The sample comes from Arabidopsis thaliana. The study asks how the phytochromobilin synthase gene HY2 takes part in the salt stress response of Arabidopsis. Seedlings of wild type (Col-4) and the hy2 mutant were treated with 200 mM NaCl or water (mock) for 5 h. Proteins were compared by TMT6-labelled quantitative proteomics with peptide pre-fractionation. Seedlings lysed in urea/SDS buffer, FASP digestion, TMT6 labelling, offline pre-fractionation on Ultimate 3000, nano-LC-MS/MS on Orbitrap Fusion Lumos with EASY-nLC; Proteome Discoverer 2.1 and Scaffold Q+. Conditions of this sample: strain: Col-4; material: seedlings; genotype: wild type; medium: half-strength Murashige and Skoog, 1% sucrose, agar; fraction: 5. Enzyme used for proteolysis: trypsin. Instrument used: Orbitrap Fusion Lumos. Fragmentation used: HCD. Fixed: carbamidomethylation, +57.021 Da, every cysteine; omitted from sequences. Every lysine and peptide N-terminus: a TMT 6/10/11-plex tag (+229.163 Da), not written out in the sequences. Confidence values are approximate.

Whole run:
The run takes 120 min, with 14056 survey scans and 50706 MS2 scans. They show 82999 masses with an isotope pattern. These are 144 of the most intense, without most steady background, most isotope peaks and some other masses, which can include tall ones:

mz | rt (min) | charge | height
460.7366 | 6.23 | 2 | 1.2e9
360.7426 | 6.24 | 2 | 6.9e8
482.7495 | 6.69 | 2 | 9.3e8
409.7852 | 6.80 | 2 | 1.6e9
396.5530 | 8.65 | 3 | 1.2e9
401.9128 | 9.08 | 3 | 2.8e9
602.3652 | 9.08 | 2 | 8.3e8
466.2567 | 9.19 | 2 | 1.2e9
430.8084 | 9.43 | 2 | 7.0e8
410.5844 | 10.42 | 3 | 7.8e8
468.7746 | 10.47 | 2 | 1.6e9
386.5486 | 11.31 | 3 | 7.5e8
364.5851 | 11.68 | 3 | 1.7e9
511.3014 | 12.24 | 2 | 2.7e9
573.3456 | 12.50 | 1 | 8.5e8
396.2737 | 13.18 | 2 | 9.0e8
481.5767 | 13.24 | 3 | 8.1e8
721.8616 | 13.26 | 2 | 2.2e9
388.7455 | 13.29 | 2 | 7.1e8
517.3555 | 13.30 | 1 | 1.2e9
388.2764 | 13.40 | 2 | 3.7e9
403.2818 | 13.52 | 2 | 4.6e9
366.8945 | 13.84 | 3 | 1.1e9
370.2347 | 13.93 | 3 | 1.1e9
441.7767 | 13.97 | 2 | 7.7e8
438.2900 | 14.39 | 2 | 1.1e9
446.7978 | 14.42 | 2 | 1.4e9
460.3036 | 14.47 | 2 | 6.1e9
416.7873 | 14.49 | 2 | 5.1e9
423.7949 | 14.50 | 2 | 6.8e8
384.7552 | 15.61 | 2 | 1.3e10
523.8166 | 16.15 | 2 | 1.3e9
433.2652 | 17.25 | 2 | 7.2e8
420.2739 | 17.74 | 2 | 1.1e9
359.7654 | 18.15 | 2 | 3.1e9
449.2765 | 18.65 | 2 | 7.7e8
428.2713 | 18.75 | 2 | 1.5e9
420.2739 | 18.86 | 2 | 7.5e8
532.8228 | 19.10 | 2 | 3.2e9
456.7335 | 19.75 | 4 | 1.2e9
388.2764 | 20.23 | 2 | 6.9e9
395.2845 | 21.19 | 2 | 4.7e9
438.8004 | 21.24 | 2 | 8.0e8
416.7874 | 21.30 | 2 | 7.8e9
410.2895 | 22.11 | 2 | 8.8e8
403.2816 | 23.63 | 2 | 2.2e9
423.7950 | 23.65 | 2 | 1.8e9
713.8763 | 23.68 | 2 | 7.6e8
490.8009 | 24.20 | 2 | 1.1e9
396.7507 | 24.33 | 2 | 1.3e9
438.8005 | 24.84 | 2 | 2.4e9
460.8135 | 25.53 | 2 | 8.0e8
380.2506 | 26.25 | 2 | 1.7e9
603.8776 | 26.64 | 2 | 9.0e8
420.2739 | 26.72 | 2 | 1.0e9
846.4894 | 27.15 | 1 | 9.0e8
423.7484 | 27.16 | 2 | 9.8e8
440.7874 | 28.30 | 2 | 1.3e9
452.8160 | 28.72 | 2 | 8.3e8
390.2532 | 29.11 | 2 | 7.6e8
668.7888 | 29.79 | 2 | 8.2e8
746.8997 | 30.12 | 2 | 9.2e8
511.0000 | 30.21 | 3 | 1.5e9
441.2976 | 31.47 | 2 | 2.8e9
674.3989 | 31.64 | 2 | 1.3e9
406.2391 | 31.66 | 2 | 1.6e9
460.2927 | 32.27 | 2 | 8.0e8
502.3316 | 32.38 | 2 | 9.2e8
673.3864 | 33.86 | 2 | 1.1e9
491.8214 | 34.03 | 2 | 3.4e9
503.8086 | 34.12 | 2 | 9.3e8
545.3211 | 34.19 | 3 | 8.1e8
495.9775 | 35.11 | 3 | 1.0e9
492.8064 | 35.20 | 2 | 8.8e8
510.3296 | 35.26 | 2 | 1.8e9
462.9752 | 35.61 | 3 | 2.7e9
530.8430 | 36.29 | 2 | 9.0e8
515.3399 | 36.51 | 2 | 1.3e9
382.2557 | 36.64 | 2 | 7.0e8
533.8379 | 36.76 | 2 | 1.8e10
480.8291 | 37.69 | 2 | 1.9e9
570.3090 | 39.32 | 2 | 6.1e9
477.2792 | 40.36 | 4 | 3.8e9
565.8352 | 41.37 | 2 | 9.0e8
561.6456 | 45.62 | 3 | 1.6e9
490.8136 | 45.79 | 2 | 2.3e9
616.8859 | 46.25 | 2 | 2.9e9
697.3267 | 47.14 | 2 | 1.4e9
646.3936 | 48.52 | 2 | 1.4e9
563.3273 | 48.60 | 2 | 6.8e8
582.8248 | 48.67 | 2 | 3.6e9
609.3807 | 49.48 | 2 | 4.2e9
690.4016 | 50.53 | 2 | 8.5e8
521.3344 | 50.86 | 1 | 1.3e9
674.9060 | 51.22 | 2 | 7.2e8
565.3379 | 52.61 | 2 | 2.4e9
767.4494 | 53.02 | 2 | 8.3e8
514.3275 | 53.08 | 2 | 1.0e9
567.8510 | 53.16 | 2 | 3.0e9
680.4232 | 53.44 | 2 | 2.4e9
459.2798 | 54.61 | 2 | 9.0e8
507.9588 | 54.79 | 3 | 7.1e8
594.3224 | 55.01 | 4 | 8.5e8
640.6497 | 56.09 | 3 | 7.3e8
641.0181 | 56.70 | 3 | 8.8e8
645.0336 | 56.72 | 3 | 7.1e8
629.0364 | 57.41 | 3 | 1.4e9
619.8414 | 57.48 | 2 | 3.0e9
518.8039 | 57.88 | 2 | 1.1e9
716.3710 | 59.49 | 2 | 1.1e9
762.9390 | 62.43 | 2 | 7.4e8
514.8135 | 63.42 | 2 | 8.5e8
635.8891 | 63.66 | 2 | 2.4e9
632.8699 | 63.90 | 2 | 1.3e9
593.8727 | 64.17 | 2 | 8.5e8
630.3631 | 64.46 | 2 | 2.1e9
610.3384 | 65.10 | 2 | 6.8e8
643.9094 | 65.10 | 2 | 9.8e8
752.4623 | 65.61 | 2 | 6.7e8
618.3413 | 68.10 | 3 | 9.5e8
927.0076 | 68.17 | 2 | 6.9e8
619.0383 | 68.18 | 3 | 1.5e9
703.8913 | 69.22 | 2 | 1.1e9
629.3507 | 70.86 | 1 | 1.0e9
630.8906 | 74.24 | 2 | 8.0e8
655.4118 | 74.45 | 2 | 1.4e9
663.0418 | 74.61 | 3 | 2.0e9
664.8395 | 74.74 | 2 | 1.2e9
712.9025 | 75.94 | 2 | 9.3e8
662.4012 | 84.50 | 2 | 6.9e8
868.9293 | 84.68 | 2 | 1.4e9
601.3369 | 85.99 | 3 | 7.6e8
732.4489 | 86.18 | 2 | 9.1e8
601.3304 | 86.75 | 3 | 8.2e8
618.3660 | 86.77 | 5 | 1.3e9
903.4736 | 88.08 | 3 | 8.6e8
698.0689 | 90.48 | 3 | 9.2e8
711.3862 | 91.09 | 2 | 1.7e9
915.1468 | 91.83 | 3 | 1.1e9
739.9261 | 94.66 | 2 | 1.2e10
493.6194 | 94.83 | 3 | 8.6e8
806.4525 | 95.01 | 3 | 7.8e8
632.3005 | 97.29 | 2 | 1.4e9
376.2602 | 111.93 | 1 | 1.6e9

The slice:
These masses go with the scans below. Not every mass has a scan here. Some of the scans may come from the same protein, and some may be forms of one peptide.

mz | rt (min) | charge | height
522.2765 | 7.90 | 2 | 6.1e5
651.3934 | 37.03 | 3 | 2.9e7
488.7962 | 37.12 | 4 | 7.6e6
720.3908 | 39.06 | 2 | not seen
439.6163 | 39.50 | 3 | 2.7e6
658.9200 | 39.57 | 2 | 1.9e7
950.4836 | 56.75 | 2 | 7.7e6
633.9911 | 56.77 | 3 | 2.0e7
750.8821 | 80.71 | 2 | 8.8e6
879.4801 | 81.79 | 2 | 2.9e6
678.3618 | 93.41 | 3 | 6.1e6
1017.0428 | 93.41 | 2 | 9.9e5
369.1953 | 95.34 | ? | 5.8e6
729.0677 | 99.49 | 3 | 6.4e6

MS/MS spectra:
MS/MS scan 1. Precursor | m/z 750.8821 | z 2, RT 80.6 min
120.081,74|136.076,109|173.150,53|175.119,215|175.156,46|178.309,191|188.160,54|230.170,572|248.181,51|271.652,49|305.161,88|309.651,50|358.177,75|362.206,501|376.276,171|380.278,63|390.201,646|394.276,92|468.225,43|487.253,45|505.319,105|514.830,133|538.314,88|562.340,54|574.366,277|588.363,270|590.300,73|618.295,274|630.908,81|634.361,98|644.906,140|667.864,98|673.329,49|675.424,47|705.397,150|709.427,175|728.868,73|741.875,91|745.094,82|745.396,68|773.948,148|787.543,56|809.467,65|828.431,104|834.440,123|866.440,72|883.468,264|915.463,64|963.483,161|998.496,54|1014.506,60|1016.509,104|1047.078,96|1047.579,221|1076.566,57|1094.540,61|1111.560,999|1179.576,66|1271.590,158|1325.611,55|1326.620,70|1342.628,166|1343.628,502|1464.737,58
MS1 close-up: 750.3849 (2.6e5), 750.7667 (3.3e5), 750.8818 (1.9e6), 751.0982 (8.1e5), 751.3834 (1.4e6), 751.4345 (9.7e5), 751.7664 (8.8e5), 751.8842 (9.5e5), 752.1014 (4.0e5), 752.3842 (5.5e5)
Interpretation: CPMPISTYFR
Match probability: 99%
Source protein: Iron-sulfur cluster assembly SufBD family protein ABCI8, chloroplastic (ABCI8, Q9ZS97)
Ion assignments: 120.081 immonium F, 136.076 immonium Y, 175.119 y1, 230.170 whole tag, 305.161 y2-17, 362.206 a1, 390.201 b1, 468.225 y3-17, 487.253 b2, 590.300 a3, 618.295 b3, 673.329 y5, 741.875 precursor-18^2, 828.431 b5, 866.440 y7-17, 883.468 y7, 915.463 b6, 998.496 b7-18, 1014.506 y8, 1016.509 b7, 1094.540 y9-17, 1111.560 y9, 1179.576 b8
Probable second peptide in the scan: SKLPSGFIEEAEEK, 3+, precursor 751.10. Ions: 376.276 y1, 505.319 y2, 634.361 y3, 705.397 y4, 787.543 b3, 834.440 y5, 963.483 y6, 1076.566 y7, 1464.737 y11

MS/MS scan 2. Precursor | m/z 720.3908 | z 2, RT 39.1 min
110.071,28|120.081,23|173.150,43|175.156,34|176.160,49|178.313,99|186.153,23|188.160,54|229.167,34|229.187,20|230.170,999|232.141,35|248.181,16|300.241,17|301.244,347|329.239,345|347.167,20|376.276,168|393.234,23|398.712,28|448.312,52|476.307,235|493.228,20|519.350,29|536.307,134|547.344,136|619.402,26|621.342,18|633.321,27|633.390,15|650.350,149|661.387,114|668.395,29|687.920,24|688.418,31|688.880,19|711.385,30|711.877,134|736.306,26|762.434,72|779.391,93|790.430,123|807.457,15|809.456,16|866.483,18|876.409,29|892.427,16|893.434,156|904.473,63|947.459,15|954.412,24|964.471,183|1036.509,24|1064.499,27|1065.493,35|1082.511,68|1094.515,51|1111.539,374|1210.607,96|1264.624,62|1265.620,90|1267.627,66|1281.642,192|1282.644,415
Interpretation: VFANENCK
Match probability: 99%
Source protein: KRR-R motif-containing protein 1 (AT9943_LOCUS18663, A0A7G2F802)
Ion assignments: 120.081 immonium F, 230.170 whole tag, 301.244 a1, 329.239 b1, 376.276 y1, 448.312 a2, 476.307 b2, 519.350 a3, 536.307 y2, 547.344 b3, 633.321 y3-17, 633.390 a4, 650.350 y3, 661.387 b4, 711.385 precursor-18^2, 711.877 precursor-17^2, 762.434 a5, 779.391 y4, 790.430 b5, 876.409 y5-17, 893.434 y5, 904.473 b6, 964.471 y6, 1036.509 a7, 1064.499 b7, 1065.493 b7 13C, 1094.515 y7-17, 1111.539 y7

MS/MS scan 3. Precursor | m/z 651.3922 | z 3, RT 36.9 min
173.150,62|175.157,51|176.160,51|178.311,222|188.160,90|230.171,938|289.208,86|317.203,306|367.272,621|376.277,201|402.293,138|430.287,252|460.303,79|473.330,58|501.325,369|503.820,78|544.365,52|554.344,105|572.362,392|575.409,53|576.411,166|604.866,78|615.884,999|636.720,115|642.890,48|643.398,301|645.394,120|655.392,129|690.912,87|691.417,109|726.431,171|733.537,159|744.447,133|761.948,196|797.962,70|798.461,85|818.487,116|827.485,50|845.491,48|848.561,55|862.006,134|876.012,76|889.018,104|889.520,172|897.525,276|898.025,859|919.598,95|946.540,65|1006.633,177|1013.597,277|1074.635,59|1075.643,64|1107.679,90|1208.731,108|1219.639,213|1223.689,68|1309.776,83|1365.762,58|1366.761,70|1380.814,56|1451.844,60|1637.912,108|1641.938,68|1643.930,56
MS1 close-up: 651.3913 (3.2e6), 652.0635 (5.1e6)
Interpretation: SLAAATTTSADKK
Match probability: 99%
Source protein: Non-specific lipid-transfer protein 8 (LTP8, Q9ZPW9)
Ion assignments: 230.171 whole tag, 289.208 a1, 317.203 b1, 367.272 y2^2, 376.277 y1, 402.293 a2, 430.287 b2, 460.303 y4^2, 473.330 a3, 501.325 b3, 503.820 y5^2, 544.365 a4, 554.344 y6^2, 572.362 b4, 604.866 y7^2, 643.398 b5, 645.394 precursor-18^3, 655.392 y8^2, 690.912 y9^2, 691.417 y9^2 13C, 726.431 y10^2, 733.537 y2, 744.447 b6, 761.948 y11^2, 818.487 y12^2, 827.485 b7-18, 845.491 b7, 848.561 y3, 919.598 y4, 946.540 b8, 1006.633 y5, 1107.679 y6, 1208.731 y7, 1219.639 b11, 1309.776 y8, 1380.814 y9, 1451.844 y10

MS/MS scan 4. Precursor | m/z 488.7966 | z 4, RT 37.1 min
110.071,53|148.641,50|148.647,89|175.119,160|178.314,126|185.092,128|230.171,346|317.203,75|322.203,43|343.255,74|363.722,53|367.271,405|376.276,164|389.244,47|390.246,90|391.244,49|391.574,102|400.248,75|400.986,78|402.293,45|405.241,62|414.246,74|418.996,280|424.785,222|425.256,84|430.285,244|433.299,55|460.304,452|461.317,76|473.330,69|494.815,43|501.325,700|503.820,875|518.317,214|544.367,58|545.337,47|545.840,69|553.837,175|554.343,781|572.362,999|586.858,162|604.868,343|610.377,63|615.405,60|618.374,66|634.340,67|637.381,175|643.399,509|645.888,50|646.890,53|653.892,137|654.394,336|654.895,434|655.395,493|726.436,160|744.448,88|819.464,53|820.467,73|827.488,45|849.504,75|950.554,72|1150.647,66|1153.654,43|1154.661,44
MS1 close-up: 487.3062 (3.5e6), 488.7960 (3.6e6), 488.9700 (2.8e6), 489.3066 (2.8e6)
The same neutral mass as scan 3, in a different charge state and at about the same time. Shared peaks include that scan's y1, y2^2, y4^2, y5^2, y6^2, y7^2, y8^2 and y10^2.
Interpretation: SLAAATTTSADKK
Match probability: 99%
Source protein: Non-specific lipid-transfer protein 8 (LTP8, Q9ZPW9)
Ion assignments: 230.171 whole tag, 317.203 b1, 367.271 y2^2, 376.276 y1, 402.293 a2, 424.785 y3^2, 430.285 b2, 460.304 y4^2, 473.330 a3, 494.815 y5-18^2, 501.325 b3, 503.820 y5^2, 544.367 a4, 545.337 y6-18^2, 554.343 y6^2, 572.362 b4, 604.868 y7^2, 615.405 a5, 643.399 b5, 655.395 y8^2, 726.436 y10^2, 744.448 b6, 827.488 b7-18

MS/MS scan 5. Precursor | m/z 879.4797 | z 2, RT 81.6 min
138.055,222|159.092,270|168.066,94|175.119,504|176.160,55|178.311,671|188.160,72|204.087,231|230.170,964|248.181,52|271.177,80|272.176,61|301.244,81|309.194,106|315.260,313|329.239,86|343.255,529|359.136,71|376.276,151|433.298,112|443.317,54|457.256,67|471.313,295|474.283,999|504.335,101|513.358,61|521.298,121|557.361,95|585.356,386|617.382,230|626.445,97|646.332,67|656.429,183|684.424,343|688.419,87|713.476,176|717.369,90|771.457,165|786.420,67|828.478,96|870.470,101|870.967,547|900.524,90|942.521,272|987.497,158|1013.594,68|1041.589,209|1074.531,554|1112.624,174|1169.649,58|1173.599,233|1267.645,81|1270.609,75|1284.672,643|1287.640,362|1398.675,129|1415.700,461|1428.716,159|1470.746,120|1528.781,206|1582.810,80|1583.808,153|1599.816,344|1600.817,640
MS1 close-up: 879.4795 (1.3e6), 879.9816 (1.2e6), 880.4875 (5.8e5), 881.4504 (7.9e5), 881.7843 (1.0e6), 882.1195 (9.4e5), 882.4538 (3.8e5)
Interpretation: LQNVSGNVAGDWIR
Match probability: 99%
Source protein: Putative 3'(2'),5'-bisphosphate nucleotidase, mitochondrial (At4g05090, Q9M0Y6)
Ion assignments: 159.092 immonium W, 175.119 y1, 230.170 whole tag, 271.177 y2-17, 315.260 a1, 343.255 b1, 359.136 int GDW, 443.317 a2, 457.256 y3-17, 471.313 b2, 474.283 y3, 557.361 a3, 585.356 b3, 646.332 y5, 656.429 a4, 684.424 b4, 717.369 y6, 771.457 b5, 828.478 b6, 870.470 precursor-18^2, 870.967 precursor-17^2, 942.521 b7, 987.497 y9, 1013.594 a8, 1041.589 b8, 1074.531 y10, 1112.624 b9, 1169.649 b10, 1173.599 y11, 1267.645 b11-17, 1270.609 y12-17, 1284.672 b11, 1287.640 y12, 1398.675 y13-17, 1415.700 y13, 1470.746 b12

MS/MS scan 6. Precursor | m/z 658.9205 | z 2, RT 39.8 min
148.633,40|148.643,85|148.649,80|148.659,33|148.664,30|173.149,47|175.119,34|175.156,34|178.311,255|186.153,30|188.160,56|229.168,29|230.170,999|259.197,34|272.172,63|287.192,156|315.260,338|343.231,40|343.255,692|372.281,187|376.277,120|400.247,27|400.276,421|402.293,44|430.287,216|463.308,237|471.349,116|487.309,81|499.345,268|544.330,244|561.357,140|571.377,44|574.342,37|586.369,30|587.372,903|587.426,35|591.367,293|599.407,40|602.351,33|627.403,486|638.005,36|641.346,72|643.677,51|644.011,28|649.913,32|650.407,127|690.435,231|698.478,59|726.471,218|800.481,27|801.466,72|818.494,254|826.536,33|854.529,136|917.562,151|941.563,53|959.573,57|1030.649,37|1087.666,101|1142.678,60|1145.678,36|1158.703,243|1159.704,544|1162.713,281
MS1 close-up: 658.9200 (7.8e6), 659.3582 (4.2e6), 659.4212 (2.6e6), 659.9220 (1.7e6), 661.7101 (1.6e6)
Interpretation: GLVQVQSK
Match probability: 99%
Source protein: Iron-sulfur cluster assembly SufBD family protein ABCI8, chloroplastic (ABCI8, Q9ZS97)
Ion assignments: 230.170 whole tag, 259.197 a1, 287.192 b1, 372.281 a2, 376.277 y1, 400.276 b2, 463.308 y2, 471.349 a3, 499.345 b3, 574.342 y3-17, 591.367 y3, 599.407 a4, 627.403 b4, 649.913 precursor-18^2, 650.407 precursor-17^2, 690.435 y4, 698.478 a5, 726.471 b5, 800.481 y5-18, 801.466 y5-17, 818.494 y5, 826.536 a6, 854.529 b6, 917.562 y6, 941.563 b7, 1030.649 y7

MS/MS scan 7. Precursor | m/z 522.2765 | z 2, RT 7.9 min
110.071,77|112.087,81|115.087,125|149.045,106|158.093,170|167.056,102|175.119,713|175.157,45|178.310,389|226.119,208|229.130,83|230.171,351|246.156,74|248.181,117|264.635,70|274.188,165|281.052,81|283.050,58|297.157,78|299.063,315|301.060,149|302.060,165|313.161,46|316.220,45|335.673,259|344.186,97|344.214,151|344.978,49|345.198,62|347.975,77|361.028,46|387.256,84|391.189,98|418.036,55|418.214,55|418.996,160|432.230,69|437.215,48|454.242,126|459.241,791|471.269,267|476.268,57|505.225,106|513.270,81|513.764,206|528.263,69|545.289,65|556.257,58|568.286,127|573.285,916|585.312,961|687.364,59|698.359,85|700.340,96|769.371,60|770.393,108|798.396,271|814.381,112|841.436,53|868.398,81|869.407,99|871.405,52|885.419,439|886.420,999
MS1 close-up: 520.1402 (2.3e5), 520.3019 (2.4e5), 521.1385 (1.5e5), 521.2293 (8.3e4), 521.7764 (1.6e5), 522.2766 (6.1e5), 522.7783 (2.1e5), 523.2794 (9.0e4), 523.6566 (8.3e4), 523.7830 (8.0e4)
Interpretation: NDNPQAR
Match probability: 99%
Source protein: Lipoxygenase 6, chloroplastic (LOX6, Q9CAG3)
Ion assignments: 112.087 immonium R-17, 158.093 y1-17, 175.119 y1, 226.119 int PQ, 229.130 y2-17, 230.171 whole tag, 246.156 y2, 297.157 int PQA, 316.220 a1, 344.214 b1, 454.242 y4-17, 459.241 b2, 471.269 y4, 513.270 precursor-18^2, 513.764 precursor-17^2, 545.289 a3, 556.257 b3-17, 568.286 y5-17, 573.285 b3, 585.312 y5, 700.340 y6, 798.396 b5

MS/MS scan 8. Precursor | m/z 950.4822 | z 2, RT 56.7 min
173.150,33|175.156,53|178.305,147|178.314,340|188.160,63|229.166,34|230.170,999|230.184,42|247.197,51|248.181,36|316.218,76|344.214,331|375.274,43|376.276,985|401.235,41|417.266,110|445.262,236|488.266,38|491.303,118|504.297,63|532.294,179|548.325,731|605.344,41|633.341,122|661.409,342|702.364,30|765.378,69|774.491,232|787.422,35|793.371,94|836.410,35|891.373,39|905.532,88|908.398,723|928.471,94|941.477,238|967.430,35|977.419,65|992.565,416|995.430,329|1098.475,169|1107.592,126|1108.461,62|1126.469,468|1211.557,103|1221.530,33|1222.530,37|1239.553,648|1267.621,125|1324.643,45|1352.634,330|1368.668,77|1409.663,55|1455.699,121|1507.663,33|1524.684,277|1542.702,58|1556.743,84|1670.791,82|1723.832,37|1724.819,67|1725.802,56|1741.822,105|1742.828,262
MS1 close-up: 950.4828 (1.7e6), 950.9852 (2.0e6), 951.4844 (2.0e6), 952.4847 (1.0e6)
Interpretation: NTSTCDSMLIGDK
Match probability: 99%
Source protein: Iron-sulfur cluster assembly SufBD family protein ABCI8, chloroplastic (ABCI8, Q9ZS97)
Ion assignments: 230.170 whole tag, 316.218 a1, 344.214 b1, 376.276 y1, 417.266 a2, 445.262 b2, 491.303 y2, 504.297 a3, 532.294 b3, 548.325 y3, 605.344 a4, 633.341 b4, 661.409 y4, 765.378 a5, 774.491 y5, 793.371 b5, 891.373 b6-17, 905.532 y6, 908.398 b6, 941.477 precursor-18^2, 967.430 a7, 977.419 b7-18, 992.565 y7, 995.430 b7, 1098.475 a8, 1107.592 y8, 1108.461 b8-18, 1126.469 b8, 1211.557 a9, 1222.530 b9-17, 1239.553 b9, 1267.621 y9, 1324.643 a10, 1352.634 b10, 1368.668 y10, 1409.663 b11, 1455.699 y11, 1507.663 b12-17, 1524.684 b12, 1556.743 y12

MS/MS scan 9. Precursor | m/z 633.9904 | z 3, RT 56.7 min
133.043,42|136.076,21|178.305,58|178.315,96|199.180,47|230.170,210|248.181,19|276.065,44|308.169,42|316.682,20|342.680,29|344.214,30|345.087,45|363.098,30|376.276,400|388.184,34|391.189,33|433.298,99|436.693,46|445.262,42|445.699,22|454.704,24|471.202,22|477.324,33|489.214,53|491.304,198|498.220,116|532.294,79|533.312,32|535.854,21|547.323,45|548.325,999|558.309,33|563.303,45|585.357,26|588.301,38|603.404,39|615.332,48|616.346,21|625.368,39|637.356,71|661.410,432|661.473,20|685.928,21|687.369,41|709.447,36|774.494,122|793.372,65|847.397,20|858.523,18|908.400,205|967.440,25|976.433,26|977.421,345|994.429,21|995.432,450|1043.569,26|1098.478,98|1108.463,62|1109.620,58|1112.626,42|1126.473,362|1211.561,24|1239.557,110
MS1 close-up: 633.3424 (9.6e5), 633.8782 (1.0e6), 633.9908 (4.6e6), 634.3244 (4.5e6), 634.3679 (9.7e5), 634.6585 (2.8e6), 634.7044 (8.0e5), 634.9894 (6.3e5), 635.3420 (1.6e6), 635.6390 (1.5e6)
Same neutral mass as scan 8, in a different charge state and at about the same time. The peaks in common include scan 8's b7, b8, b9, y1, y2, y3, y4 and y5.
Interpretation: NTSTCDSMLIGDK
Match probability: 99%
Source protein: Iron-sulfur cluster assembly SufBD family protein ABCI8, chloroplastic (ABCI8, Q9ZS97)
Ion assignments: 133.043 immonium C(cam), 230.170 whole tag, 276.065 int CD, 344.214 b1, 345.087 int CDS-18, 363.098 int CDS, 376.276 y1, 445.262 b2, 491.304 y2, 532.294 b3, 548.325 y3, 615.332 b4-18, 661.410 y4, 774.494 y5, 793.372 b5, 908.400 b6, 967.440 a7, 977.421 b7-18, 995.432 b7, 1098.478 a8, 1108.463 b8-18, 1126.473 b8, 1211.561 a9, 1239.557 b9

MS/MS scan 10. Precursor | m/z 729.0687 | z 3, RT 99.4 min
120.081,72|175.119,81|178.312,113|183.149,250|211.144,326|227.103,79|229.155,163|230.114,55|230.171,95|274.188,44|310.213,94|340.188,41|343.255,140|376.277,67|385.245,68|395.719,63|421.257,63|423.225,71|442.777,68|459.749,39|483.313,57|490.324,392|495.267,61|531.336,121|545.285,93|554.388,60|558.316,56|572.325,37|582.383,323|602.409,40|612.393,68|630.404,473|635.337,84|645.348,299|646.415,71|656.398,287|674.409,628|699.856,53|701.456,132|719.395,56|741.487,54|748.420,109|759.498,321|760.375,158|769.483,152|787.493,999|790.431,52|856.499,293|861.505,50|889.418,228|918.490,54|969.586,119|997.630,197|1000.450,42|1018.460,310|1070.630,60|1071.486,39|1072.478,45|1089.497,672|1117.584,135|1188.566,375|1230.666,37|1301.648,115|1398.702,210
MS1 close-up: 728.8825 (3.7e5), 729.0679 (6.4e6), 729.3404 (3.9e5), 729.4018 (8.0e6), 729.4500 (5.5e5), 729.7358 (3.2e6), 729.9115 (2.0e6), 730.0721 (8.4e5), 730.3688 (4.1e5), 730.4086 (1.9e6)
Interpretation: LFPSIPLVAEEDSHFVR
Match probability: 99%
Source protein: Putative 3'(2'),5'-bisphosphate nucleotidase, mitochondrial (At4g05090, Q9M0Y6)
Ion assignments: 120.081 immonium F, 175.119 y1, 183.149 int IP-28, 211.144 int IP, 230.171 whole tag, 274.188 y2, 310.213 int PLV, 343.255 b1, 421.257 y3, 490.324 b2, 558.316 y4, 645.348 y5, 646.415 a4, 656.398 b4-18, 674.409 b4, 699.856 y12^2, 759.498 a5, 760.375 y6, 769.483 b5-18, 787.493 b5, 889.418 y7, 997.630 b7, 1000.450 y8-18, 1018.460 y8, 1071.486 y9-18, 1072.478 y9-17, 1089.497 y9, 1188.566 y10, 1301.648 y11, 1398.702 y12

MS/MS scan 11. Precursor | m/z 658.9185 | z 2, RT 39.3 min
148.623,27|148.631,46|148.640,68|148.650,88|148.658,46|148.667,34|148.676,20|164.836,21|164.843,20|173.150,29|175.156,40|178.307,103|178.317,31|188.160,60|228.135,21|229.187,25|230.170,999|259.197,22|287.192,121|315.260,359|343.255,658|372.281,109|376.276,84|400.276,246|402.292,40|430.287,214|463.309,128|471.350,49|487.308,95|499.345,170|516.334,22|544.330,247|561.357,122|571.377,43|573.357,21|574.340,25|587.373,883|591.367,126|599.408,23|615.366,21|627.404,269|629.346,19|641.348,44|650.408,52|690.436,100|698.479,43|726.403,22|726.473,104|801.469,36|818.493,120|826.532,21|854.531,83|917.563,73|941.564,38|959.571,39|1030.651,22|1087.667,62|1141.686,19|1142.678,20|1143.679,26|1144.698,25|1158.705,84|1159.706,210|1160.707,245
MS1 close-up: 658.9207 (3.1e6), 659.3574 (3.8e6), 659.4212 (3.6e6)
The same precursor as scan 6. Shared peaks include that scan's b7, y1, y2, y3, y4, y5, y6 and y7.
Interpretation: GLVQVQSK
Match probability: 99%
Source protein: Iron-sulfur cluster assembly SufBD family protein ABCI8, chloroplastic (ABCI8, Q9ZS97)
Ion assignments: 230.170 whole tag, 259.197 a1, 287.192 b1, 372.281 a2, 376.276 y1, 400.276 b2, 463.309 y2, 471.350 a3, 499.345 b3, 573.357 y3-18, 574.340 y3-17, 591.367 y3, 599.408 a4, 627.404 b4, 650.408 precursor-17^2, 690.436 y4, 698.479 a5, 726.473 b5, 801.469 y5-17, 818.493 y5, 826.532 a6, 854.531 b6, 917.563 y6, 941.564 b7, 1030.651 y7

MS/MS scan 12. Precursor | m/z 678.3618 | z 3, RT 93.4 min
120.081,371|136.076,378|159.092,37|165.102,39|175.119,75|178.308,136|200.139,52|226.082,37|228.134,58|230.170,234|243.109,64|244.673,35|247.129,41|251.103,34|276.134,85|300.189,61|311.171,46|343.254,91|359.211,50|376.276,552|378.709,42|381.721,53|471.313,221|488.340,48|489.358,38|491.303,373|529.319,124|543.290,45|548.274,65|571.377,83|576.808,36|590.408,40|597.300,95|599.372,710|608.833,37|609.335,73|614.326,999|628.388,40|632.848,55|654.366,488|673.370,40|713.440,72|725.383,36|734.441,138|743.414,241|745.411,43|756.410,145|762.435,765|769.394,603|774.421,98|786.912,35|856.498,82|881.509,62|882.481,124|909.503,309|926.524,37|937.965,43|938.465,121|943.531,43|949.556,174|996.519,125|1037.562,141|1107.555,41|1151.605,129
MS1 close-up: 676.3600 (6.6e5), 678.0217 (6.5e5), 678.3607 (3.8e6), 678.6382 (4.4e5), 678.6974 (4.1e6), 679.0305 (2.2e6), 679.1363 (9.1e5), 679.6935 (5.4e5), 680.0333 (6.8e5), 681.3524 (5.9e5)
Interpretation: LQQYFQNLDYDK
Match probability: 99%
Source protein: Iron-sulfur cluster assembly SufBD family protein ABCI8, chloroplastic (ABCI8, Q9ZS97)
Ion assignments: 120.081 immonium F, 136.076 immonium Y, 200.139 int NL-28, 228.134 int NL, 230.170 whole tag, 243.109 int QN, 276.134 int FQ, 343.254 b1, 376.276 y1, 471.313 b2, 491.303 y2, 571.377 a3, 599.372 b3, 654.366 y3, 734.441 a4, 745.411 b4-17, 762.435 b4, 769.394 y4, 881.509 a5, 882.481 y5, 909.503 b5, 996.519 y6, 1037.562 b6, 1107.555 y7-17, 1151.605 b7

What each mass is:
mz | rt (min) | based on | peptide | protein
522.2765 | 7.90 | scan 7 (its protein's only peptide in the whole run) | NDNPQAR | LOX6 (rests on one peptide)
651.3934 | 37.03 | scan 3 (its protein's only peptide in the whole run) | SLAAATTTSADKK | LTP8 (rests on one peptide)
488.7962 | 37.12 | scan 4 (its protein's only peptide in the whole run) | SLAAATTTSADKK | LTP8 (rests on one peptide)
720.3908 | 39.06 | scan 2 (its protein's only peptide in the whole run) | VFANENCK | KRR-R motif-containing protein 1 (A0A7G2F802) (rests on one peptide)
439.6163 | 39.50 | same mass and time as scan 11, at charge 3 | GLVQVQSK | ABCI8
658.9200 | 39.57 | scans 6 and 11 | GLVQVQSK | ABCI8
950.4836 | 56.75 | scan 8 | NTSTCDSMLIGDK | ABCI8
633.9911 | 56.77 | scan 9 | NTSTCDSMLIGDK | ABCI8
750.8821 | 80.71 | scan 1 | CPMPISTYFR | ABCI8
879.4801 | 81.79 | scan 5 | LQNVSGNVAGDWIR | At4g05090
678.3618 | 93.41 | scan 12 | LQQYFQNLDYDK | ABCI8
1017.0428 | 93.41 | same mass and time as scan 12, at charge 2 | LQQYFQNLDYDK | ABCI8
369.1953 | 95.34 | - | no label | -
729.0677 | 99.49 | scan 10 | LFPSIPLVAEEDSHFVR | At4g05090

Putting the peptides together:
- Scans 1, 6, 8, 9, 11 and 12: 4 peptides of Iron-sulfur cluster assembly SufBD family protein ABCI8, chloroplastic (ABCI8, Q9ZS97). These scans cover residues 81-92, 278-287, 450-457 and 463-475 of its 557 residues.
- Scans 5 and 10: 2 peptides of Putative 3'(2'),5'-bisphosphate nucleotidase, mitochondrial (At4g05090, Q9M0Y6). These scans cover residues 105-121 and 238-251 of its 397 residues.